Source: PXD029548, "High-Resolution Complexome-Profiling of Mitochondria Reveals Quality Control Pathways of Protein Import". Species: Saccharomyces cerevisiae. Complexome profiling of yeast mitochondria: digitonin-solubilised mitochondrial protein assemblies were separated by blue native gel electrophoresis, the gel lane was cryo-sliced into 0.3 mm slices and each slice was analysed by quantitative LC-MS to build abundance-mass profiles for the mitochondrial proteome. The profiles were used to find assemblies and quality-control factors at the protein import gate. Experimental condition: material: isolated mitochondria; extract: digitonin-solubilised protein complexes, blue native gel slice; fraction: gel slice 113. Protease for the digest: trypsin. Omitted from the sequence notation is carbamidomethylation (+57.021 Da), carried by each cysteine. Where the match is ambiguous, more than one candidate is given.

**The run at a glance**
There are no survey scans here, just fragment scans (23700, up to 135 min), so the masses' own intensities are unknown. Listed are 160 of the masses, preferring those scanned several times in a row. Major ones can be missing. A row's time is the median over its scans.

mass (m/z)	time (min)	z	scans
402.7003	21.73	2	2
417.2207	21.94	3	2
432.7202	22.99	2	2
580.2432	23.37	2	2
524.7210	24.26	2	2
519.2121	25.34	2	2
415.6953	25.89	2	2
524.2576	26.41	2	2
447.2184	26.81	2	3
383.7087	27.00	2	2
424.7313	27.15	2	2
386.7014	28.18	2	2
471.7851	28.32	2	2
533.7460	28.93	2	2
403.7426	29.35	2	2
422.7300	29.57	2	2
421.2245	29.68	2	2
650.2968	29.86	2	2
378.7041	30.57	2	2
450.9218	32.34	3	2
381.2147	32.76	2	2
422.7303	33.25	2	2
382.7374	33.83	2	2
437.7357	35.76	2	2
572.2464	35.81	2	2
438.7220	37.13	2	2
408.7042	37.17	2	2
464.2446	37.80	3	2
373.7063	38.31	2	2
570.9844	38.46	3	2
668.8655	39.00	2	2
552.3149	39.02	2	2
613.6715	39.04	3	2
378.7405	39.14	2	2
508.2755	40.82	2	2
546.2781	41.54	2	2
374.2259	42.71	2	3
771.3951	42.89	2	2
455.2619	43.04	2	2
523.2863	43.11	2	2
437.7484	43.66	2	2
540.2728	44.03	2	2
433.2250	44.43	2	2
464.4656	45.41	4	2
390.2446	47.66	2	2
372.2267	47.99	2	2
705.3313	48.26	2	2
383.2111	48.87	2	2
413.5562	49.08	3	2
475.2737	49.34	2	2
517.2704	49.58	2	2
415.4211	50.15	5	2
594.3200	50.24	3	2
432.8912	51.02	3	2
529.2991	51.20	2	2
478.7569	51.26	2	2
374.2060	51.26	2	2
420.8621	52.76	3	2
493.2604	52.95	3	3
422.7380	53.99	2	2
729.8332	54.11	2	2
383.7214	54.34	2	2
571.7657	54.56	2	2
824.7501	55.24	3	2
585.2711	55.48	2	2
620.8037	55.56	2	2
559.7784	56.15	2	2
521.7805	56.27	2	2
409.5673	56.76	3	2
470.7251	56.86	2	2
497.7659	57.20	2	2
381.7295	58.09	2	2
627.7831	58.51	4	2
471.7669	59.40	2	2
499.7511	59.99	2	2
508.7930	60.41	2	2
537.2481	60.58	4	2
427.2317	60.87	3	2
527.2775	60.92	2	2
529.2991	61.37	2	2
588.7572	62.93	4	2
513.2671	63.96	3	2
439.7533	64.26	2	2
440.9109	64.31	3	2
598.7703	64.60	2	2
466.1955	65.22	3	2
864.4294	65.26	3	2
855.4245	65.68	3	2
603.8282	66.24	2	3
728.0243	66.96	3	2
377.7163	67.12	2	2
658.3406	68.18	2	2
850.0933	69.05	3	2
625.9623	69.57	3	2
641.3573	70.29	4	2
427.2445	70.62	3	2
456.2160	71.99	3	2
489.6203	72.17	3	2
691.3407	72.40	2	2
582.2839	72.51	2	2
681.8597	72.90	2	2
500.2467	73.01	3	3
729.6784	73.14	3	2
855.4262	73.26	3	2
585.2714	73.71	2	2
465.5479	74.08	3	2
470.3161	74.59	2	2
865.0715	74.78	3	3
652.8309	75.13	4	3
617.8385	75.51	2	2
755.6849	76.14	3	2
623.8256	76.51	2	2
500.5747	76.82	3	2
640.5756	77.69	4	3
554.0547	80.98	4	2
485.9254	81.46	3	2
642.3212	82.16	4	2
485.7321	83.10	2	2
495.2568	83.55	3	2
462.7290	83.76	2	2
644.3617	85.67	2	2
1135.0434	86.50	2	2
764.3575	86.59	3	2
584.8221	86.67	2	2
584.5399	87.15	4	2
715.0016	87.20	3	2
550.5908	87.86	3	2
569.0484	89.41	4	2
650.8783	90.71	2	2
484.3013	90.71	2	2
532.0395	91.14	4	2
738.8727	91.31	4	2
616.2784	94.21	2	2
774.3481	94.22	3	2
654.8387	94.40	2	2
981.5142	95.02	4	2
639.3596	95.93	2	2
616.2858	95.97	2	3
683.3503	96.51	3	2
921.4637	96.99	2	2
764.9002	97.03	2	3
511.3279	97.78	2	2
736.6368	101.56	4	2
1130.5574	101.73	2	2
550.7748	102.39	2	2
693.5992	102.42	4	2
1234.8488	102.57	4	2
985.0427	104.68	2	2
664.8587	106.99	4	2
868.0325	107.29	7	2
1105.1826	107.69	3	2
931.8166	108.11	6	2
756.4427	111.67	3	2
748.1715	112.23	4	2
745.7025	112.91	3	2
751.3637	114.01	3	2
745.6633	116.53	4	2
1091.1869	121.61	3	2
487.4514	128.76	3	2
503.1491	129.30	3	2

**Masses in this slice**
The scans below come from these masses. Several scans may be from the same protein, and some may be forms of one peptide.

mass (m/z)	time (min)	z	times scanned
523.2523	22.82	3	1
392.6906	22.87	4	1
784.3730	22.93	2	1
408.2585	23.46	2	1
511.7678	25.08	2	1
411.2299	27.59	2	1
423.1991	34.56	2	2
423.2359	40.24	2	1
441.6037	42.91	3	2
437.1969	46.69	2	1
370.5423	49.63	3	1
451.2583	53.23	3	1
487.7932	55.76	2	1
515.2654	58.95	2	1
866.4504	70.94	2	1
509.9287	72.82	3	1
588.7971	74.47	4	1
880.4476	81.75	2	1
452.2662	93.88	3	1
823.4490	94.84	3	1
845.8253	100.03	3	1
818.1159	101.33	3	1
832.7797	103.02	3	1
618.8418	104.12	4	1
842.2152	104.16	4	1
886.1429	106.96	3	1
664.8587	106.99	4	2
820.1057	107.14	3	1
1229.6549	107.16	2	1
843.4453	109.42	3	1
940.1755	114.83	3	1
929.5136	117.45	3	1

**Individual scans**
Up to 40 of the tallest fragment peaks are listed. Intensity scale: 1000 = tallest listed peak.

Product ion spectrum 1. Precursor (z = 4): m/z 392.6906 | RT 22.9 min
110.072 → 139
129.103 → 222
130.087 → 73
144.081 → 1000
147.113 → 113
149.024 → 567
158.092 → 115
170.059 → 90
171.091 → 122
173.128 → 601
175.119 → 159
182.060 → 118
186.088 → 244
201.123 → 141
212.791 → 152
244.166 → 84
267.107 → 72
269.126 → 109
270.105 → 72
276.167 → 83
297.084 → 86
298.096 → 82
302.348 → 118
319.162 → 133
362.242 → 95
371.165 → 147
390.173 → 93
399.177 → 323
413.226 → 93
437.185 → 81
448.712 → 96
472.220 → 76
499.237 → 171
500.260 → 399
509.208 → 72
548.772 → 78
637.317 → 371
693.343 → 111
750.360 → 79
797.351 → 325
Interpreted peaks:
m/z 110.072: immonium H
m/z 158.092: a2
m/z 173.128: TV-CO internal
m/z 175.119: y1
m/z 186.088: b2
m/z 201.123: TV internal
m/z 276.167: y2
m/z 298.096: CH internal
m/z 319.162: y5(2+)
m/z 371.165: b4
m/z 390.173: y6-H2O(2+)
m/z 399.177: y6(2+)
m/z 413.226: y3
m/z 448.712: y7(2+)
m/z 472.220: b5
m/z 499.237: y8(2+)
m/z 500.260: y4
m/z 548.772: y9(2+)
m/z 637.317: y5
m/z 797.351: y6
Rank 1: NANATVTVCHSHTR
Estimated confidence: near certain
Could also be: none
Source protein: C-1-tetrahydrofolate synthase, mitochondrial (MIS1, P09440)

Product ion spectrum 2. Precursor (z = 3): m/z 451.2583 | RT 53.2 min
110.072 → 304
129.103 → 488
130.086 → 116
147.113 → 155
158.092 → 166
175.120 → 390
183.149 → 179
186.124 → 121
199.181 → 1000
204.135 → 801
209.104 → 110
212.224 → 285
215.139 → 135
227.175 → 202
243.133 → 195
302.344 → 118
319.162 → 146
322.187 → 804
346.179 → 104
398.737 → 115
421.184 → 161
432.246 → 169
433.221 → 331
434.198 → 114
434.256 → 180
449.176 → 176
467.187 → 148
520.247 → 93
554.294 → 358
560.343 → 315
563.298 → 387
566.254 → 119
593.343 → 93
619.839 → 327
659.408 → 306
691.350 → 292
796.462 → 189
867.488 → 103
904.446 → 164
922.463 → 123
Interpreted peaks:
m/z 110.072: immonium H
m/z 129.103: y1-H2O
m/z 130.086: y1-NH3
m/z 147.113: y1
m/z 186.124: y2-H2O
m/z 199.181: a2
m/z 204.135: y2
m/z 209.104: AH internal
m/z 215.139: LE-CO internal
m/z 227.175: b2
m/z 243.133: LE internal
m/z 319.162: y3
m/z 398.737: y7(2+)
m/z 432.246: y4
m/z 434.256: y8(2+)
m/z 467.187: EEAH internal
m/z 554.294: y10-H2O(2+)
m/z 560.343: y5
m/z 563.298: y10(2+)
m/z 619.839: y11(2+)
m/z 659.408: y6
m/z 796.462: y7
Rank 1: LLEEAHVKLDGK
Estimated confidence: near certain
Could also be: none
Source protein: C-1-tetrahydrofolate synthase, mitochondrial (MIS1, P09440)

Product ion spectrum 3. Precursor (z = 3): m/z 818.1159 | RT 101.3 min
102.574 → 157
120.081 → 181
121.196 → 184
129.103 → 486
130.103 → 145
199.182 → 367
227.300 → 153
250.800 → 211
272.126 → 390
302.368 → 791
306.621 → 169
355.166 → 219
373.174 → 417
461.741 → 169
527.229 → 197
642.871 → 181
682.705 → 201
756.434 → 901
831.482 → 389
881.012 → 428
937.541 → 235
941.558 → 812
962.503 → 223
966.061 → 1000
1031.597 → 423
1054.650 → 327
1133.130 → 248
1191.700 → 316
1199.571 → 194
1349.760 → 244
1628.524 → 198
Interpreted peaks:
m/z 272.126: b3-H2O
m/z 373.174: b4-H2O
m/z 756.434: y7
m/z 831.482: y16(2+)
m/z 881.012: y17(2+)
m/z 937.541: y18(2+)
m/z 941.558: y9
m/z 966.061: y19(2+)
m/z 1031.597: y20(2+)
m/z 1054.650: y10
m/z 1191.700: y11
m/z 1349.760: y13
Rank 1: STTTMGLVQALSAHLGKPSIANVR
Estimated confidence: very likely
Could also be: none
Source protein: C-1-tetrahydrofolate synthase, mitochondrial (MIS1, P09440)

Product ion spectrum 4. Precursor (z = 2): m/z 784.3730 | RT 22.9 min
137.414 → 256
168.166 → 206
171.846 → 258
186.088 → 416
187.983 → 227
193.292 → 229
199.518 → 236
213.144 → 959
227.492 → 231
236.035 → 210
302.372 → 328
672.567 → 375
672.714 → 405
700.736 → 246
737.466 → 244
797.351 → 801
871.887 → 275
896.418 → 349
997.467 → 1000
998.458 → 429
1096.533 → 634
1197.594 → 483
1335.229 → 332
Interpreted peaks:
m/z 186.088: b2
m/z 797.351: y6
m/z 896.418: y7
m/z 997.467: y8
m/z 1096.533: y9
m/z 1197.594: y10
Rank 1: NANATVTVCHSHTR
Estimated confidence: very likely
Could also be: none
Source protein: C-1-tetrahydrofolate synthase, mitochondrial (MIS1, P09440)

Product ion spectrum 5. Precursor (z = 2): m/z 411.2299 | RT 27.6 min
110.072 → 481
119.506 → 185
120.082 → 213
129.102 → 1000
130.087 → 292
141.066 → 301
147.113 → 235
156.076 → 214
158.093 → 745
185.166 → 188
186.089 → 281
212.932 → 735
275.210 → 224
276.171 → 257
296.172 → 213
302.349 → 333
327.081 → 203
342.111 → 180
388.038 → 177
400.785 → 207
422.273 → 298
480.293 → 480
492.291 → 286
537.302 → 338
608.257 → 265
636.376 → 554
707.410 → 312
Interpreted peaks:
m/z 120.082: immonium F
m/z 129.102: y1-H2O
m/z 130.087: y1-NH3
m/z 147.113: y1
m/z 158.093: a2
m/z 186.089: b2
m/z 275.210: y2
m/z 422.273: y3
m/z 537.302: y4
m/z 636.376: y5
m/z 707.410: y6
Rank 1: NAVDFKK
Estimated confidence: near certain
Could also be: none
Source protein: C-1-tetrahydrofolate synthase, mitochondrial (MIS1, P09440)

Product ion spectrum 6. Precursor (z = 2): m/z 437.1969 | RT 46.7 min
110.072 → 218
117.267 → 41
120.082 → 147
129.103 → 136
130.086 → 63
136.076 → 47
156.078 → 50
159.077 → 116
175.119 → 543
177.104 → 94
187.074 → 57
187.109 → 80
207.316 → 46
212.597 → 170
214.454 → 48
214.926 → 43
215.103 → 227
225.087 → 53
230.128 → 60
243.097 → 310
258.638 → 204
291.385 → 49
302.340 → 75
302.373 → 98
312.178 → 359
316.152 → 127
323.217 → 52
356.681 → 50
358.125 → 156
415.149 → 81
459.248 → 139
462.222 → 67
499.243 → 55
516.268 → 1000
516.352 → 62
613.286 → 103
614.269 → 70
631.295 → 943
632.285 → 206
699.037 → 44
Interpreted peaks:
m/z 110.072: immonium H
m/z 120.082: immonium F
m/z 175.119: y1
m/z 215.103: a2
m/z 225.087: b2-H2O
m/z 243.097: b2
m/z 258.638: y4(2+)
m/z 312.178: y2
m/z 316.152: y5(2+)
m/z 356.681: y6-H2O(2+)
m/z 358.125: b3
m/z 415.149: b4
m/z 459.248: y3
m/z 499.243: y4-NH3
m/z 516.268: y4
m/z 613.286: y5-H2O
m/z 614.269: y5-NH3
m/z 631.295: y5
Rank 1: [Formyl]-DVDGFHR
Estimated confidence: very likely
Could also be: none
Source protein: C-1-tetrahydrofolate synthase, mitochondrial (MIS1, P09440)

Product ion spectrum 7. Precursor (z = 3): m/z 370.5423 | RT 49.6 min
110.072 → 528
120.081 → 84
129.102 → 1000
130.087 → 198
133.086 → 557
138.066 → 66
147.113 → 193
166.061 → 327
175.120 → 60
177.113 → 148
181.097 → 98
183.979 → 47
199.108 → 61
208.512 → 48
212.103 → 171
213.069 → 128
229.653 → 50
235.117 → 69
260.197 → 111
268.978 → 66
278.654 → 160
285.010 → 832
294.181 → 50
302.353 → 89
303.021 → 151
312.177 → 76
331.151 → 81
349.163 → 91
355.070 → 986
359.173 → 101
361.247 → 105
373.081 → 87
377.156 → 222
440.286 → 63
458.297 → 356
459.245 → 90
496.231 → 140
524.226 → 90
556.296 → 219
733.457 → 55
Interpreted peaks:
m/z 110.072: immonium H
m/z 120.081: immonium F
m/z 129.102: y1-H2O
m/z 130.087: y1-NH3
m/z 138.066: a1
m/z 147.113: y1
m/z 166.061: b1
m/z 229.653: y4(2+)
m/z 235.117: a2
m/z 260.197: y2
m/z 349.163: a3
m/z 359.173: PNF internal
m/z 361.247: y3
m/z 377.156: b3
m/z 440.286: y4-H2O
m/z 458.297: y4
m/z 496.231: a4
m/z 524.226: b4
m/z 733.457: y6
Rank 1: [Formyl]-HPNFKPTLK
Estimated confidence: likely
Could also be: HPNFK[Formyl]PTLK, long shot
Source protein: C-1-tetrahydrofolate synthase, mitochondrial (MIS1, P09440)

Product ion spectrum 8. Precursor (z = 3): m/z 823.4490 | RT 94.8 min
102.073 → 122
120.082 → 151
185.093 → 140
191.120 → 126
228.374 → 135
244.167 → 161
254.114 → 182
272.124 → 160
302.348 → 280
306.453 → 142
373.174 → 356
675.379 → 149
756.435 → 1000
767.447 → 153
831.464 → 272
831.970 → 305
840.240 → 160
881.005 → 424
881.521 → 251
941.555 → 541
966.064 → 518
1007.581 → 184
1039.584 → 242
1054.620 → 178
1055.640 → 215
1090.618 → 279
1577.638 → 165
Relative to scan 3, the neutral mass is about 16.00 Da heavier. Recurring here: scan 3's y7, y9, y16(2+), y17(2+) and y19(2+). Shifted by that mass, divided by the ion's charge: that scan's y20(2+) to 1039.584.
Interpreted peaks:
m/z 185.093: PS internal
m/z 272.124: b3-H2O
m/z 373.174: b4-H2O
m/z 675.379: y13(2+)
m/z 756.435: y7
m/z 767.447: y15(2+)
m/z 831.464: y16(2+)
m/z 831.970: y16(2+) isotope
m/z 881.005: y17(2+)
m/z 941.555: y9
m/z 966.064: y19(2+)
m/z 1007.581: y20-CH4SO(2+)
m/z 1039.584: y20(2+)
m/z 1054.620: y10
Rank 1: STTTM[Oxidation]GLVQALSAHLGKPSIANVR
Estimated confidence: very likely
Could also be: none
Source protein: C-1-tetrahydrofolate synthase, mitochondrial (MIS1, P09440)

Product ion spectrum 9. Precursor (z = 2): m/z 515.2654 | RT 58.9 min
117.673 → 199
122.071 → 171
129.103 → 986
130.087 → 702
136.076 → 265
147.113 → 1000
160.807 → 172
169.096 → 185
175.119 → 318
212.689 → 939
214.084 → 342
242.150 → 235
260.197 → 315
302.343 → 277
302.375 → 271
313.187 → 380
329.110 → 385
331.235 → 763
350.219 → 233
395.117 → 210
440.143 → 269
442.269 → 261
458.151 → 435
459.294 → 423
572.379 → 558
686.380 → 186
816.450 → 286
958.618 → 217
Interpreted peaks:
m/z 129.103: y1-H2O
m/z 130.087: y1-NH3
m/z 147.113: y1
m/z 214.084: b2
m/z 242.150: IQ internal
m/z 260.197: y2
m/z 313.187: IQA internal
m/z 329.110: b3
m/z 331.235: y3
m/z 440.143: b4-H2O
m/z 442.269: y4-NH3
m/z 458.151: b4
m/z 459.294: y4
m/z 572.379: y5
m/z 816.450: y7
Rank 1: [Formyl]-ANDEIQAIK
Estimated confidence: very likely
Could also be: none
Source protein: C-1-tetrahydrofolate synthase, mitochondrial (MIS1, P09440)

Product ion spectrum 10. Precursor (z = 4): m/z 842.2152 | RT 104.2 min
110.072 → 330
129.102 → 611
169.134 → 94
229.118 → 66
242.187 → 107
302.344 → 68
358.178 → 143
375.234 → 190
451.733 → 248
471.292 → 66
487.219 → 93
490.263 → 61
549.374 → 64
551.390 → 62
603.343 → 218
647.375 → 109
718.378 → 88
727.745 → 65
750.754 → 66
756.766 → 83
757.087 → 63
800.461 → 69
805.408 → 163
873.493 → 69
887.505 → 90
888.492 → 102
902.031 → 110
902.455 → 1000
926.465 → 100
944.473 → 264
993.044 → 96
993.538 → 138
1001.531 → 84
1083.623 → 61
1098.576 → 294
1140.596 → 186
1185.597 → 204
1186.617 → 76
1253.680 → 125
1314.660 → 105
Interpreted peaks:
m/z 110.072: immonium H
m/z 229.118: VE internal
m/z 242.187: KL internal
m/z 358.178: b3
m/z 375.234: y3
m/z 451.733: y8(2+)
m/z 487.219: b4
m/z 490.263: y4
m/z 603.343: y5
m/z 718.378: y6
m/z 727.745: b19(3+)
m/z 756.766: b20(3+)
m/z 805.408: y7
m/z 902.455: y8
m/z 926.465: b8-H2O
m/z 944.473: b8
m/z 993.044: y18(2+)
m/z 993.538: y18(2+) isotope
m/z 1001.531: y9
m/z 1098.576: y10
m/z 1140.596: b10
m/z 1185.597: y11
m/z 1253.680: b11
m/z 1314.660: y12
Rank 1: [Gln->pyro-Glu]-QFVESEKLPVIKPLPLHLESPVPSDIDISR
Estimated confidence: near certain
Could also be: none
Source protein: C-1-tetrahydrofolate synthase, mitochondrial (MIS1, P09440)

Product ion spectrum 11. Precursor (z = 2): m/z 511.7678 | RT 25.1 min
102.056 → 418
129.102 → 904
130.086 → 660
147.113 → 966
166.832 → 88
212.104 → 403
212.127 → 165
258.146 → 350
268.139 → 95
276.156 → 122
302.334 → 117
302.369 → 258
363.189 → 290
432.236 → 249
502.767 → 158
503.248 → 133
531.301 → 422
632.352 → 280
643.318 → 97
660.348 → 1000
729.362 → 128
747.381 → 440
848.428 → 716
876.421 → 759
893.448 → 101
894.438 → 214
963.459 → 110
Interpreted peaks:
m/z 102.056: immonium E
m/z 129.102: y1-H2O
m/z 130.086: y1-NH3
m/z 147.113: y1
m/z 258.146: y2-H2O
m/z 268.139: b2-NH3
m/z 276.156: y2
m/z 363.189: y3
m/z 432.236: b3
m/z 502.767: prec-H2O(2+)
m/z 531.301: b4
m/z 632.352: a5
m/z 643.318: b5-NH3
m/z 660.348: b5
m/z 729.362: b6-H2O
m/z 747.381: b6
m/z 848.428: a7
m/z 876.421: b7
Rank 1: RQFVESEK
Estimated confidence: near certain
Could also be: none
Source protein: C-1-tetrahydrofolate synthase, mitochondrial (MIS1, P09440)

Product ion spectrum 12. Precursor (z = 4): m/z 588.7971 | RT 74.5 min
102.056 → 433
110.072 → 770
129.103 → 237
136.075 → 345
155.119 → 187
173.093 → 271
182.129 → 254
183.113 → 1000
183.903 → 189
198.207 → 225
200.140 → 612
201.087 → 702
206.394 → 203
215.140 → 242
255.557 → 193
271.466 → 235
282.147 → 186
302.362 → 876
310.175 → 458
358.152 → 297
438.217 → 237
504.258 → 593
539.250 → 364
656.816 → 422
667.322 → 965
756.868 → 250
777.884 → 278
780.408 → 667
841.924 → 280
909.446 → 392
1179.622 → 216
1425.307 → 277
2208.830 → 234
Interpreted peaks:
m/z 102.056: immonium E
m/z 110.072: immonium H
m/z 129.103: y1-H2O
m/z 136.075: immonium Y
m/z 173.093: AE-CO internal
m/z 200.140: a2
m/z 201.087: AE internal
m/z 282.147: b3-NH3
m/z 310.175: y2
m/z 358.152: YGH internal
m/z 504.258: y4
m/z 539.250: b5-H2O
m/z 656.816: b12-H2O(2+)
m/z 667.322: y5
m/z 756.868: y12(2+)
m/z 777.884: b14-H2O(2+)
m/z 780.408: y6
m/z 841.924: y14(2+)
m/z 909.446: y7
Rank 1: QVAEELGIHSHELELYGHYK
Estimated confidence: very likely
Could also be: none
Source protein: C-1-tetrahydrofolate synthase, mitochondrial (MIS1, P09440)

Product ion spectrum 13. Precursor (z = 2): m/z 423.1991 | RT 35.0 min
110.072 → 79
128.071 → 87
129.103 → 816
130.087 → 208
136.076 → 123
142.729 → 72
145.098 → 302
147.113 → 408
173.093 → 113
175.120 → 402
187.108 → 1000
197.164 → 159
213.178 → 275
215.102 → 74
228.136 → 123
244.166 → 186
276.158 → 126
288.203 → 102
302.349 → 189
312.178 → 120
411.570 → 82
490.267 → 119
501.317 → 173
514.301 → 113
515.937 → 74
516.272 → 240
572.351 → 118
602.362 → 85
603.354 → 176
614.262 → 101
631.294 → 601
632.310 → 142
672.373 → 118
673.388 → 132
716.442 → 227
Relative to scan 6, this peptide measures about 28.00 Da lighter. Shared peaks include scan 6's y1, y2, y4 and y5. Shifted by that mass: that scan's b2 to 215.102.
Interpreted peaks:
m/z 110.072: immonium H
m/z 175.120: y1
m/z 187.108: a2
m/z 215.102: b2
m/z 312.178: y2
m/z 516.272: y4
m/z 614.262: y5-NH3
m/z 631.294: y5
Rank 1: DVDGFHR
Estimated confidence: very likely
Could also be: none
Source protein: C-1-tetrahydrofolate synthase, mitochondrial (MIS1, P09440)

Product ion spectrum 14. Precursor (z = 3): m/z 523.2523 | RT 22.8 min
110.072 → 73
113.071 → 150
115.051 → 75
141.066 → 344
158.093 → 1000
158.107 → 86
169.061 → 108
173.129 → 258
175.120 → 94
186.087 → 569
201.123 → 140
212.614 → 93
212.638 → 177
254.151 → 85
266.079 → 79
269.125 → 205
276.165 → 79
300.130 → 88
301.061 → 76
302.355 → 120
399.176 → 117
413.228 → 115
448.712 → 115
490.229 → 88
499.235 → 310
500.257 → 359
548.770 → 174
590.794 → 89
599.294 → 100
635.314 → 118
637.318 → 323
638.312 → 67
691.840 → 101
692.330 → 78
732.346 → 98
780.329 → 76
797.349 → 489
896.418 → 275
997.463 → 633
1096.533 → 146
The same neutral mass as scan 1, at another charge and at about the same time. Recurring here: that scan's y3, y4, y5, y6, y6(2+), y7(2+), y8(2+) and y9(2+).
Interpreted peaks:
m/z 110.072: immonium H
m/z 158.093: a2
m/z 169.061: b2-NH3
m/z 173.129: TV-CO internal
m/z 175.120: y1
m/z 186.087: b2
m/z 201.123: TV internal
m/z 276.165: y2
m/z 300.130: b3
m/z 399.176: y6(2+)
m/z 413.228: y3
m/z 448.712: y7(2+)
m/z 490.229: y8-H2O(2+)
m/z 499.235: y8(2+)
m/z 500.257: y4
m/z 548.770: y9(2+)
m/z 599.294: y10(2+)
m/z 637.318: y5
m/z 691.840: y12(2+)
m/z 780.329: y6-NH3
m/z 797.349: y6
m/z 896.418: y7
m/z 997.463: y8
m/z 1096.533: y9
Rank 1: NANATVTVCHSHTR
Estimated confidence: near certain
Could also be: none
Source protein: C-1-tetrahydrofolate synthase, mitochondrial (MIS1, P09440)

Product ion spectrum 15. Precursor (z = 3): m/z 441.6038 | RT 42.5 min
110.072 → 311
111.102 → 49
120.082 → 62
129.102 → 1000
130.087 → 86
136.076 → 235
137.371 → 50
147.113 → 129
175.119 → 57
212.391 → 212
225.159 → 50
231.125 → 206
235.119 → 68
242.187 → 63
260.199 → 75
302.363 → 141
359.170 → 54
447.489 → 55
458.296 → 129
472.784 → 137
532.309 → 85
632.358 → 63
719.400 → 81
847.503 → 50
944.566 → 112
Interpreted peaks:
m/z 110.072: immonium H
m/z 120.082: immonium F
m/z 129.102: y1-H2O
m/z 130.087: y1-NH3
m/z 147.113: y1
m/z 225.159: b2-NH3
m/z 242.187: b2
m/z 260.199: y2
m/z 359.170: PNF internal
m/z 458.296: y4
m/z 472.784: y8(2+)
m/z 532.309: b9(2+)
m/z 719.400: b6-H2O
m/z 847.503: y7
m/z 944.566: y8
Rank 1: LKHPNFKPTLK
Estimated confidence: near certain
Could also be: none
Source protein: C-1-tetrahydrofolate synthase, mitochondrial (MIS1, P09440)

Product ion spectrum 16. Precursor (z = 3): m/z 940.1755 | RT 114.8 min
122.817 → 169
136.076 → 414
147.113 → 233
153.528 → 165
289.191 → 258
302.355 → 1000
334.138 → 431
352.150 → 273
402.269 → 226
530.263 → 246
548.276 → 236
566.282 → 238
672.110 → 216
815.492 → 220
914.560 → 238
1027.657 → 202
Interpreted peaks:
m/z 136.076: immonium Y
m/z 147.113: y1
m/z 289.191: y3
m/z 334.138: b3-H2O
m/z 352.150: b3
m/z 402.269: y4
m/z 548.276: b5-H2O
m/z 566.282: b5
m/z 815.492: y8
m/z 914.560: y9
m/z 1027.657: y10
Rank 1: TSYITPVPGGVGPM[Oxidation]TVAM[Oxidation]LVSNVLLAAK
Estimated confidence: very likely
Could also be: none
Source protein: C-1-tetrahydrofolate synthase, mitochondrial (MIS1, P09440)

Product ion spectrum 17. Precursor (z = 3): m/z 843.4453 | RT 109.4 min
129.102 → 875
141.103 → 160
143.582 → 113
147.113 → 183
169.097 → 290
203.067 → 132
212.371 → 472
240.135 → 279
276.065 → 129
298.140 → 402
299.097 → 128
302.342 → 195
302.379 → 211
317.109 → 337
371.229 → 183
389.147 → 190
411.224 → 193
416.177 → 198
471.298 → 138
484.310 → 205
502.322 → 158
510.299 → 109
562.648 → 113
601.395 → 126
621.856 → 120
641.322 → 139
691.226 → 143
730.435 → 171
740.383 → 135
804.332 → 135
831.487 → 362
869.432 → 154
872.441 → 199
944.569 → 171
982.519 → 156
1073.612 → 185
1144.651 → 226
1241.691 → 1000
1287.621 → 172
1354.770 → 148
Interpreted peaks:
m/z 129.102: y1-H2O
m/z 141.103: PA-CO internal
m/z 147.113: y1
m/z 169.097: PA internal
m/z 203.067: b2
m/z 276.065: DC internal
m/z 298.140: PAE internal
m/z 299.097: b3-H2O
m/z 317.109: b3
m/z 371.229: IEK internal
m/z 389.147: DCI internal
m/z 411.224: LPAE internal
m/z 416.177: b4
m/z 484.310: y4-H2O
m/z 502.322: y4
m/z 601.395: y5
m/z 691.226: b6
m/z 730.435: y6
m/z 804.332: b7
m/z 831.487: y7
m/z 944.569: y8
m/z 1073.612: y9
m/z 1144.651: y10
m/z 1241.691: y11
m/z 1287.621: b11
m/z 1354.770: y12
Rank 1: DSNVDCIIEKLPAEITEVELLK
Estimated confidence: near certain
Could also be: none
Source protein: C-1-tetrahydrofolate synthase, mitochondrial (MIS1, P09440)

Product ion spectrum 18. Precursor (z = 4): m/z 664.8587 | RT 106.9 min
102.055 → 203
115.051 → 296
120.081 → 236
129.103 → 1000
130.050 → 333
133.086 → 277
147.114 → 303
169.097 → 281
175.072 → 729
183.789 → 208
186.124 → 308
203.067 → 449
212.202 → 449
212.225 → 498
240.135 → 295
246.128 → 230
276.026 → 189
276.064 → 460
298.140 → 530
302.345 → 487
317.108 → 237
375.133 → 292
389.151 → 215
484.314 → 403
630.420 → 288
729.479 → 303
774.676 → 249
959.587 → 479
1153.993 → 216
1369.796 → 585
Relative to scan 17, this peptide measures about 128.09 Da heavier. The peaks in common include that scan's b2, b3 and y1. Shifted by that mass: that scan's y4 to 630.420 (y5 here), y5 to 729.479 (y6 here), y7 to 959.587 (y8 here), y11 to 1369.796 (y12 here).
Interpreted peaks:
m/z 102.055: immonium E
m/z 129.103: y1-H2O
m/z 147.114: y1
m/z 175.072: a2
m/z 203.067: b2
m/z 298.140: PAE internal
m/z 317.108: b3
m/z 375.133: VDC internal
m/z 389.151: DCI internal
m/z 484.314: IIEK internal
m/z 630.420: y5
m/z 729.479: y6
m/z 959.587: y8
m/z 1369.796: y12
Rank 1: DSNVDCIIEKLPAEITEVELLKK
Estimated confidence: very likely
Could also be: none
Source protein: C-1-tetrahydrofolate synthase, mitochondrial (MIS1, P09440)

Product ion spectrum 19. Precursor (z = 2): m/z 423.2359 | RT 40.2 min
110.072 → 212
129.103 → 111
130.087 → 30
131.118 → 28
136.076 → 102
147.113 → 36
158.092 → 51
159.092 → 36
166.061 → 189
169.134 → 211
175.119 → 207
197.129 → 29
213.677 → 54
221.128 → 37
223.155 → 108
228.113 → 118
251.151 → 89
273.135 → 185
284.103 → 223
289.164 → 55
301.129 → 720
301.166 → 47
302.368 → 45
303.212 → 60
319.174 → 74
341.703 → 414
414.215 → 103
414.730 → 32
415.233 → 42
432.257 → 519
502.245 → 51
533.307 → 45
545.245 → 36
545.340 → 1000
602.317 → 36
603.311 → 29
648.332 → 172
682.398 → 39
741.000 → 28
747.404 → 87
Interpreted peaks:
m/z 110.072: immonium H
m/z 136.076: immonium Y
m/z 158.092: y1-NH3
m/z 175.119: y1
m/z 223.155: HI-CO internal
m/z 251.151: HI internal
m/z 273.135: a2
m/z 301.129: b2
m/z 301.166: y3-H2O
m/z 319.174: y3
m/z 341.703: y6(2+)
m/z 414.215: b3
m/z 415.233: y4-NH3
m/z 432.257: y4
m/z 545.340: y5
m/z 682.398: y6
Rank 1: YHILSGR
Estimated confidence: near certain
Could also be: none
Source protein: C-1-tetrahydrofolate synthase, mitochondrial (MIS1, P09440)

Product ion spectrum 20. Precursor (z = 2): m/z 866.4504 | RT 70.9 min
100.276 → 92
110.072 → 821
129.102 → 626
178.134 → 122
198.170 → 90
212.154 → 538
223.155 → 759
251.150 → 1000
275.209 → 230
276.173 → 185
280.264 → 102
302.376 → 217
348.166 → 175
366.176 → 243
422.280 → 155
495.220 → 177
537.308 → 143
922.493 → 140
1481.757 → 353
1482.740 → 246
Relative to scan 5, the neutral mass is about 910.44 Da heavier. Recurring here: that scan's y2, y3 and y4.
Interpreted peaks:
m/z 110.072: immonium H
m/z 129.102: y1-H2O
m/z 223.155: a2
m/z 251.150: b2
m/z 275.209: y2
m/z 276.173: FK internal
m/z 348.166: b3-H2O
m/z 366.176: b3
m/z 422.280: y3
m/z 495.220: b4
m/z 537.308: y4
m/z 922.493: y8
m/z 1481.757: y13
Rank 1: HLDETTITNAVDFKK
Estimated confidence: near certain
Could also be: none
Source protein: C-1-tetrahydrofolate synthase, mitochondrial (MIS1, P09440)

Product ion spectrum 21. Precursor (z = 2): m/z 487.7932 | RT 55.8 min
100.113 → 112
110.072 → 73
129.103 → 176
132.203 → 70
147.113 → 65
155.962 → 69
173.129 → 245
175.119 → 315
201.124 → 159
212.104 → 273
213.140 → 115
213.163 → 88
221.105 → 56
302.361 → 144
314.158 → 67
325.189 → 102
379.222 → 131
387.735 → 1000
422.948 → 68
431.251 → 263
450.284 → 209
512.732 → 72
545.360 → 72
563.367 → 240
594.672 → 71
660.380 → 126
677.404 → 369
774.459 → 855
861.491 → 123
Interpreted peaks:
m/z 173.129: a2
m/z 175.119: y1
m/z 201.124: b2
m/z 212.104: PN internal
m/z 325.189: PNI internal
m/z 379.222: y6-NH3(2+)
m/z 387.735: y6(2+)
m/z 431.251: y7(2+)
m/z 450.284: y3
m/z 545.360: y4-H2O
m/z 563.367: y4
m/z 660.380: y5-NH3
m/z 677.404: y5
m/z 774.459: y6
m/z 861.491: y7
Rank 1: ISPNIFKR
Estimated confidence: near certain
Could also be: none
Source protein: C-1-tetrahydrofolate synthase, mitochondrial (MIS1, P09440)

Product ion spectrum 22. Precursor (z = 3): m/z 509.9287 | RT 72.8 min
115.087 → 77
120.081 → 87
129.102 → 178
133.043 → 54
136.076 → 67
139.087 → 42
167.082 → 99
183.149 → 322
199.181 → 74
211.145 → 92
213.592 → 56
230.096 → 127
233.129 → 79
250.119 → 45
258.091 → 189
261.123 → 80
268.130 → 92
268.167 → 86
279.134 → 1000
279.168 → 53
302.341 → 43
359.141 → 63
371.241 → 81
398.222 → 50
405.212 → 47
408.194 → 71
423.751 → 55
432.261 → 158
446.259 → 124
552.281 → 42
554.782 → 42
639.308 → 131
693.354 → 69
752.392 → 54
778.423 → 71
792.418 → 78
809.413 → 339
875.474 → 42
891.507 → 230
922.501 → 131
Interpreted peaks:
m/z 120.081: immonium F
m/z 133.043: immonium C(cam)
m/z 136.076: immonium Y
m/z 261.123: y2-H2O
m/z 279.134: y2
m/z 359.141: PCT internal
m/z 371.241: b4
m/z 408.194: PYF internal
m/z 446.259: b8(2+)
m/z 778.423: b7
m/z 891.507: b8
Rank 1: KGGKPYFIPCTPY
Estimated confidence: very likely
Could also be: none
Source protein: C-1-tetrahydrofolate synthase, mitochondrial (MIS1, P09440)

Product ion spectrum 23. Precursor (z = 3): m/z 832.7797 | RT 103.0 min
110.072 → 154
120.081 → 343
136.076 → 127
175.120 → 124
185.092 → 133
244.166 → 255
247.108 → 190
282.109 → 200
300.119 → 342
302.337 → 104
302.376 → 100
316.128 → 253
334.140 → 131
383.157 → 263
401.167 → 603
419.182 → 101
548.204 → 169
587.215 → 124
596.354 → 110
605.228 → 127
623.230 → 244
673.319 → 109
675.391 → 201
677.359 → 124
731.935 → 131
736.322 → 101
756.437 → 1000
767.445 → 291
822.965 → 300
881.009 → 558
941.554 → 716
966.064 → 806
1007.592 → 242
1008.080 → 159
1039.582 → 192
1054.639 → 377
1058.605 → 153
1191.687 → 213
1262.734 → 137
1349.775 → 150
Relative to scan 8, this peptide measures about 27.99 Da heavier. Recurring here: scan 8's y7, y9, y10, y13(2+), y15(2+), y17(2+), y19(2+) and y20(2+).
Interpreted peaks:
m/z 110.072: immonium H
m/z 175.120: y1
m/z 185.092: PS internal
m/z 300.119: b3-H2O
m/z 401.167: b4-H2O
m/z 419.182: b4
m/z 548.204: b5-H2O
m/z 596.354: y11(2+)
m/z 605.228: b6-H2O
m/z 623.230: b6
m/z 675.391: y13(2+)
m/z 731.935: y14(2+)
m/z 736.322: b7
m/z 756.437: y7
m/z 767.445: y15(2+)
m/z 822.965: y16-NH3(2+)
m/z 881.009: y17(2+)
m/z 941.554: y9
m/z 966.064: y19(2+)
m/z 1039.582: y20(2+)
m/z 1054.639: y10
m/z 1191.687: y11
m/z 1262.734: y12
m/z 1349.775: y13
Rank 1: [Formyl]-STTTM[Oxidation]GLVQALSAHLGKPSIANVR
Estimated confidence: very likely
Could also be: none
Source protein: C-1-tetrahydrofolate synthase, mitochondrial (MIS1, P09440)

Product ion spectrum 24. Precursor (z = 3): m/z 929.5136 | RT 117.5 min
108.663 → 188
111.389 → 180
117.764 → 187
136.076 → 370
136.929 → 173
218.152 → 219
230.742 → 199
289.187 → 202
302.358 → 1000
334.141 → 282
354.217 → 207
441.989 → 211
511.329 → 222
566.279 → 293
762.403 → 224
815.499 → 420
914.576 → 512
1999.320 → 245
Relative to scan 16, the neutral mass is about 31.99 Da lighter. Shared peaks include that scan's b5, y3, y8 and y9.
Interpreted peaks:
m/z 136.076: immonium Y
m/z 218.152: y2
m/z 289.187: y3
m/z 334.141: b3-H2O
m/z 566.279: b5
m/z 762.403: b7
m/z 815.499: y8
m/z 914.576: y9
Rank 1: TSYITPVPGGVGPMTVAMLVSNVLLAAK
Estimated confidence: toss-up
Could also be: none
Source protein: C-1-tetrahydrofolate synthase, mitochondrial (MIS1, P09440), if the peptide is right

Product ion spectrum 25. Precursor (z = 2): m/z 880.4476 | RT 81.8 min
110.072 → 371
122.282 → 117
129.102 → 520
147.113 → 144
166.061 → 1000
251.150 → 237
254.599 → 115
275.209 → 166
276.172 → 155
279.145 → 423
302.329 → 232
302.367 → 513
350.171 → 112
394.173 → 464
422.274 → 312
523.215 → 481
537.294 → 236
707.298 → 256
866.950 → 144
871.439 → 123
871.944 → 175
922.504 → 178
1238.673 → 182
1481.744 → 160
Against scan 20, the neutral mass is about 27.99 Da heavier. The peaks in common include that scan's y2, y3, y8 and y13. Shifted by that mass: scan 20's b2 to 279.145, b3 to 394.173, b4 to 523.215.
Interpreted peaks:
m/z 110.072: immonium H
m/z 129.102: y1-H2O
m/z 147.113: y1
m/z 166.061: b1
m/z 251.150: a2
m/z 275.209: y2
m/z 276.172: FK internal
m/z 279.145: b2
m/z 394.173: b3
m/z 422.274: y3
m/z 523.215: b4
m/z 537.294: y4
m/z 707.298: b6-H2O
m/z 871.439: prec-H2O(2+)
m/z 871.944: prec-NH3(2+)
m/z 922.504: y8
m/z 1481.744: y13
Rank 1: [Formyl]-HLDETTITNAVDFKK
Estimated confidence: very likely
Could also be: none
Source protein: C-1-tetrahydrofolate synthase, mitochondrial (MIS1, P09440)

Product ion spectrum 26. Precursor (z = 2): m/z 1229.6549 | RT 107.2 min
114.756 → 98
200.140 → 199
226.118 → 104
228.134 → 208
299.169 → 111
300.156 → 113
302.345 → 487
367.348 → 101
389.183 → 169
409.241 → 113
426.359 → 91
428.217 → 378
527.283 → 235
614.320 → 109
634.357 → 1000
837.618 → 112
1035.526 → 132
Interpreted peaks:
m/z 200.140: a2
m/z 226.118: PQ internal
m/z 228.134: b2
m/z 299.169: b3
m/z 300.156: AEV internal
m/z 389.183: PQY internal
m/z 409.241: y3
m/z 428.217: b4
m/z 527.283: b5
m/z 634.357: y5
m/z 1035.526: y9
Rank 1: NIAEVVSQADIVIAACGIPQYVK
Estimated confidence: very likely
Could also be: none
Source protein: C-1-tetrahydrofolate synthase, mitochondrial (MIS1, P09440)

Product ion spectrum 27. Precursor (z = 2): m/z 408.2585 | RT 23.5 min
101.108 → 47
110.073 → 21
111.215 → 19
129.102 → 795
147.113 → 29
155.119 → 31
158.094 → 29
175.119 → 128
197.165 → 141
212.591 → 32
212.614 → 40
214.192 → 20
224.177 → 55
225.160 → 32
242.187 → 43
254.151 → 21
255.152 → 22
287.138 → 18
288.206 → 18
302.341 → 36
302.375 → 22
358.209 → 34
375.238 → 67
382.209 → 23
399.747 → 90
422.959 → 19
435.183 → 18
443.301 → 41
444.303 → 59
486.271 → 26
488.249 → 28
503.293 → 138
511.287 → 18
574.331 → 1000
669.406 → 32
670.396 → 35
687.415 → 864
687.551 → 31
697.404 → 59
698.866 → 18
Interpreted peaks:
m/z 101.108: a1
m/z 158.094: y1-NH3
m/z 175.119: y1
m/z 214.192: a2
m/z 224.177: b2-H2O
m/z 225.160: b2-NH3
m/z 242.187: b2
m/z 288.206: y2
m/z 358.209: y3-NH3
m/z 375.238: y3
m/z 399.747: prec-NH3(2+)
m/z 486.271: y4-NH3
m/z 503.293: y4
m/z 511.287: b5-NH3
m/z 574.331: y5
m/z 669.406: y6-H2O
m/z 687.415: y6
Rank 1: KLAQSIR
Estimated confidence: near certain
Could also be: none
Source protein: C-1-tetrahydrofolate synthase, mitochondrial (MIS1, P09440)

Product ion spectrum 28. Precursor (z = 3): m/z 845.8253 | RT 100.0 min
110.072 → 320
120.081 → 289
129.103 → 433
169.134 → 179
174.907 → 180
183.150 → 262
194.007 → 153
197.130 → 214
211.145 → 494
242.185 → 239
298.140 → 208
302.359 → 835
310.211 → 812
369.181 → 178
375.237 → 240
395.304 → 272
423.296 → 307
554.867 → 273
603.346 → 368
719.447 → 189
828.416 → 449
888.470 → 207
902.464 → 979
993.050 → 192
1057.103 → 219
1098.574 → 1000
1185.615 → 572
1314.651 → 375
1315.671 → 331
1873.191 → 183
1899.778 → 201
Against scan 10, the neutral mass is about 830.38 Da lighter. The peaks in common include that scan's y3, y5, y8, y10, y11, y12 and y18(2+). Moved by the same mass: that scan's b10 to 310.211 (b3 here), b11 to 423.296 (b4 here).
Interpreted peaks:
m/z 110.072: immonium H
m/z 169.134: PV-CO internal
m/z 183.150: a2
m/z 197.130: PV internal
m/z 211.145: b2
m/z 242.185: IK internal
m/z 310.211: b3
m/z 375.237: y3
m/z 395.304: a4
m/z 423.296: b4
m/z 554.867: b10(2+)
m/z 603.346: y5
m/z 719.447: b13(2+)
m/z 902.464: y8
m/z 993.050: y18(2+)
m/z 1057.103: y19(2+)
m/z 1098.574: y10
m/z 1185.615: y11
m/z 1314.651: y12
Rank 1: LPVIKPLPLHLESPVPSDIDISR
Estimated confidence: near certain
Could also be: none
Source protein: C-1-tetrahydrofolate synthase, mitochondrial (MIS1, P09440)

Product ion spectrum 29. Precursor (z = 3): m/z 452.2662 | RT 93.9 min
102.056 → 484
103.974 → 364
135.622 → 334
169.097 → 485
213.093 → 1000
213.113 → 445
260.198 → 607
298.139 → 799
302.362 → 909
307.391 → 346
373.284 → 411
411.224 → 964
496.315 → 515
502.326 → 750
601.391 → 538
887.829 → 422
Interpreted peaks:
m/z 102.056: immonium E
m/z 260.198: y2
m/z 298.139: PAE internal
m/z 373.284: y3
m/z 411.224: b4
m/z 502.326: y4
m/z 601.391: y5
Rank 1: LPAEITEVELLK
Estimated confidence: very likely
Could also be: none
Source protein: C-1-tetrahydrofolate synthase, mitochondrial (MIS1, P09440)

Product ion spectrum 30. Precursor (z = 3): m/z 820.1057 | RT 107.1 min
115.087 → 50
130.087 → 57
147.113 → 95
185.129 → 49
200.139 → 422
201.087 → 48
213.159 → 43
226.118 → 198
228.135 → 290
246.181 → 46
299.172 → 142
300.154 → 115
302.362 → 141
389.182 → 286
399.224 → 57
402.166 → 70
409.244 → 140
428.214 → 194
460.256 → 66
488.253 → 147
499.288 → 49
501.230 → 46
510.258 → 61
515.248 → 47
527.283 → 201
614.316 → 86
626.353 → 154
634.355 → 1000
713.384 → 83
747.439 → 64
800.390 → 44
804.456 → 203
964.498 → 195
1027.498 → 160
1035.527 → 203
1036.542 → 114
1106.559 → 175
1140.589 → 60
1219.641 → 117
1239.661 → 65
Same neutral mass as scan 26, in a different charge state and at about the same time. Shared peaks include scan 26's b2, b3, b4, b5, y3, y5 and y9.
Interpreted peaks:
m/z 130.087: y1-NH3
m/z 147.113: y1
m/z 185.129: IA internal
m/z 200.139: a2
m/z 201.087: AE internal
m/z 213.159: IV internal
m/z 226.118: PQ internal
m/z 228.135: b2
m/z 246.181: y2
m/z 299.172: b3
m/z 300.154: AEV internal
m/z 389.182: PQY internal
m/z 399.224: AEVV internal
m/z 409.244: y3
m/z 428.214: b4
m/z 488.253: PQYV internal
m/z 499.288: a5
m/z 510.258: b5-NH3
m/z 527.283: b5
m/z 626.353: b6
m/z 634.355: y5
m/z 713.384: b7
m/z 747.439: y6
m/z 804.456: y7
m/z 964.498: y8
m/z 1027.498: b10
m/z 1035.527: y9
m/z 1106.559: y10
m/z 1140.589: b11
m/z 1219.641: y11
m/z 1239.661: b12
Rank 1: NIAEVVSQADIVIAACGIPQYVK
Estimated confidence: near certain
Could also be: none
Source protein: C-1-tetrahydrofolate synthase, mitochondrial (MIS1, P09440)

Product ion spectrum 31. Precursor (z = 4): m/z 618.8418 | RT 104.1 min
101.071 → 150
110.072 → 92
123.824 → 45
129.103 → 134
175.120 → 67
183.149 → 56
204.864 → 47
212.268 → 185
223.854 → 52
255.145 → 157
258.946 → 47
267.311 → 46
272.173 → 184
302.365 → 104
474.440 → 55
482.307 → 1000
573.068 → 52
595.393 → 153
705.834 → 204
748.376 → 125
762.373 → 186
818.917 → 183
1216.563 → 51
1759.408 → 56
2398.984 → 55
Interpreted peaks:
m/z 101.071: immonium Q
m/z 110.072: immonium H
m/z 175.120: y1
m/z 255.145: y2-NH3
m/z 272.173: y2
m/z 482.307: y4
m/z 595.393: y5
m/z 705.834: b13(2+)
m/z 762.373: b14(2+)
m/z 818.917: b15(2+)
m/z 1216.563: b11
Rank 1: KISDINDDDSIHGLLIQLPLPR
Estimated confidence: very likely
Could also be: none
Source protein: C-1-tetrahydrofolate synthase, mitochondrial (MIS1, P09440)

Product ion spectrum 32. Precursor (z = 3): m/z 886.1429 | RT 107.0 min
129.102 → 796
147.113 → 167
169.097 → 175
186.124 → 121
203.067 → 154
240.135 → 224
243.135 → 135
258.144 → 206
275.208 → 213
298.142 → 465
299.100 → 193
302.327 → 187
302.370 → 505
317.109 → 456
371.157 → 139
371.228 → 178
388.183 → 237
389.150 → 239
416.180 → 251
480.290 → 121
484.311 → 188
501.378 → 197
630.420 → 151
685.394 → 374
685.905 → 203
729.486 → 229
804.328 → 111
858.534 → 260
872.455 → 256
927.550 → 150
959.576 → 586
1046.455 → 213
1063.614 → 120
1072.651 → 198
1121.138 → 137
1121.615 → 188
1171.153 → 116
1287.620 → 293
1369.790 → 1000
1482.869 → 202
Same neutral mass as scan 18, at another charge and at about the same time. Recurring here: that scan's b2, b3, y1, y5, y6, y8 and y12.
Interpreted peaks:
m/z 129.102: y1-H2O
m/z 147.113: y1
m/z 169.097: PA internal
m/z 203.067: b2
m/z 240.135: EK-H2O internal
m/z 243.135: IE internal
m/z 258.144: EK internal
m/z 275.208: y2
m/z 298.142: PAE internal
m/z 299.100: b3-H2O
m/z 317.109: b3
m/z 371.228: IEK internal
m/z 388.183: a4
m/z 389.150: DCI internal
m/z 416.180: b4
m/z 480.290: y8(2+)
m/z 484.311: IIEK internal
m/z 501.378: y4
m/z 630.420: y5
m/z 685.394: y12(2+)
m/z 729.486: y6
m/z 804.328: b7
m/z 858.534: y7
m/z 959.576: y8
m/z 1046.455: b9
m/z 1063.614: y18(2+)
m/z 1072.651: y9
m/z 1121.138: y19(2+)
m/z 1287.620: b11
m/z 1369.790: y12
m/z 1482.869: y13
Rank 1: DSNVDCIIEKLPAEITEVELLKK
Estimated confidence: near certain
Could also be: none
Source protein: C-1-tetrahydrofolate synthase, mitochondrial (MIS1, P09440)

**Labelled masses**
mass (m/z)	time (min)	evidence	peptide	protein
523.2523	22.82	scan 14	NANATVTVCHSHTR	MIS1
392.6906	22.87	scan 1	NANATVTVCHSHTR	MIS1
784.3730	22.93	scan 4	NANATVTVCHSHTR	MIS1
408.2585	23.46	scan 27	KLAQSIR	MIS1
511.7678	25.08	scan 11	RQFVESEK	MIS1
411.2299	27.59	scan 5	NAVDFKK	MIS1
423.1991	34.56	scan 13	DVDGFHR	MIS1
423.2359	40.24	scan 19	YHILSGR	MIS1
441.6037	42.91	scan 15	LKHPNFKPTLK	MIS1
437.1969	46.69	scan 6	[Formyl]-DVDGFHR	MIS1
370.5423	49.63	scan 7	[Formyl]-HPNFKPTLK (site uncertain)	MIS1
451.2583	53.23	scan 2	LLEEAHVKLDGK	MIS1
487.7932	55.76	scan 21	ISPNIFKR	MIS1
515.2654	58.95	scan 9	[Formyl]-ANDEIQAIK	MIS1
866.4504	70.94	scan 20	HLDETTITNAVDFKK	MIS1
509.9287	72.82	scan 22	KGGKPYFIPCTPY	MIS1
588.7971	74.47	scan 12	QVAEELGIHSHELELYGHYK	MIS1
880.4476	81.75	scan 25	[Formyl]-HLDETTITNAVDFKK	MIS1
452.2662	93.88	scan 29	LPAEITEVELLK	MIS1
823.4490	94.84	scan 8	STTTM[Oxidation]GLVQALSAHLGKPSIANVR	MIS1
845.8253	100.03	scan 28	LPVIKPLPLHLESPVPSDIDISR	MIS1
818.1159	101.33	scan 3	STTTMGLVQALSAHLGKPSIANVR	MIS1
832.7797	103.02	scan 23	[Formyl]-STTTM[Oxidation]GLVQALSAHLGKPSIANVR	MIS1
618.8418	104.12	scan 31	KISDINDDDSIHGLLIQLPLPR	MIS1
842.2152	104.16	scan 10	[Gln->pyro-Glu]-QFVESEKLPVIKPLPLHLESPVPSDIDISR	MIS1
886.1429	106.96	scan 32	DSNVDCIIEKLPAEITEVELLKK	MIS1
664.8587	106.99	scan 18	DSNVDCIIEKLPAEITEVELLKK	MIS1
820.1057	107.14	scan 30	NIAEVVSQADIVIAACGIPQYVK	MIS1
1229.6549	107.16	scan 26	NIAEVVSQADIVIAACGIPQYVK	MIS1
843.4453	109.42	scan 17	DSNVDCIIEKLPAEITEVELLK	MIS1
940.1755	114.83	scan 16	TSYITPVPGGVGPM[Oxidation]TVAM[Oxidation]LVSNVLLAAK	MIS1
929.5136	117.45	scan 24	TSYITPVPGGVGPMTVAMLVSNVLLAAK (uncertain)	MIS1, if the peptide is right

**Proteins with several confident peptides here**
- Scans 1, 2, 3, 4, 5, 6, 7, 8, 9, 10, 11, 12, 13, 14, 15, 16, 17, 18, 19, 20, 21, 22, 23, 25, 26, 27, 28, 29, 30, 31 and 32: 23 peptides of C-1-tetrahydrofolate synthase, mitochondrial (MIS1, P09440). These scans cover residues 35-48, 51-70, 93-158, 167-179, 184-195, 216-252, 294-352, 361-380, 383-390 and 415-438 of its 975 residues. Scan 24 may belong here too.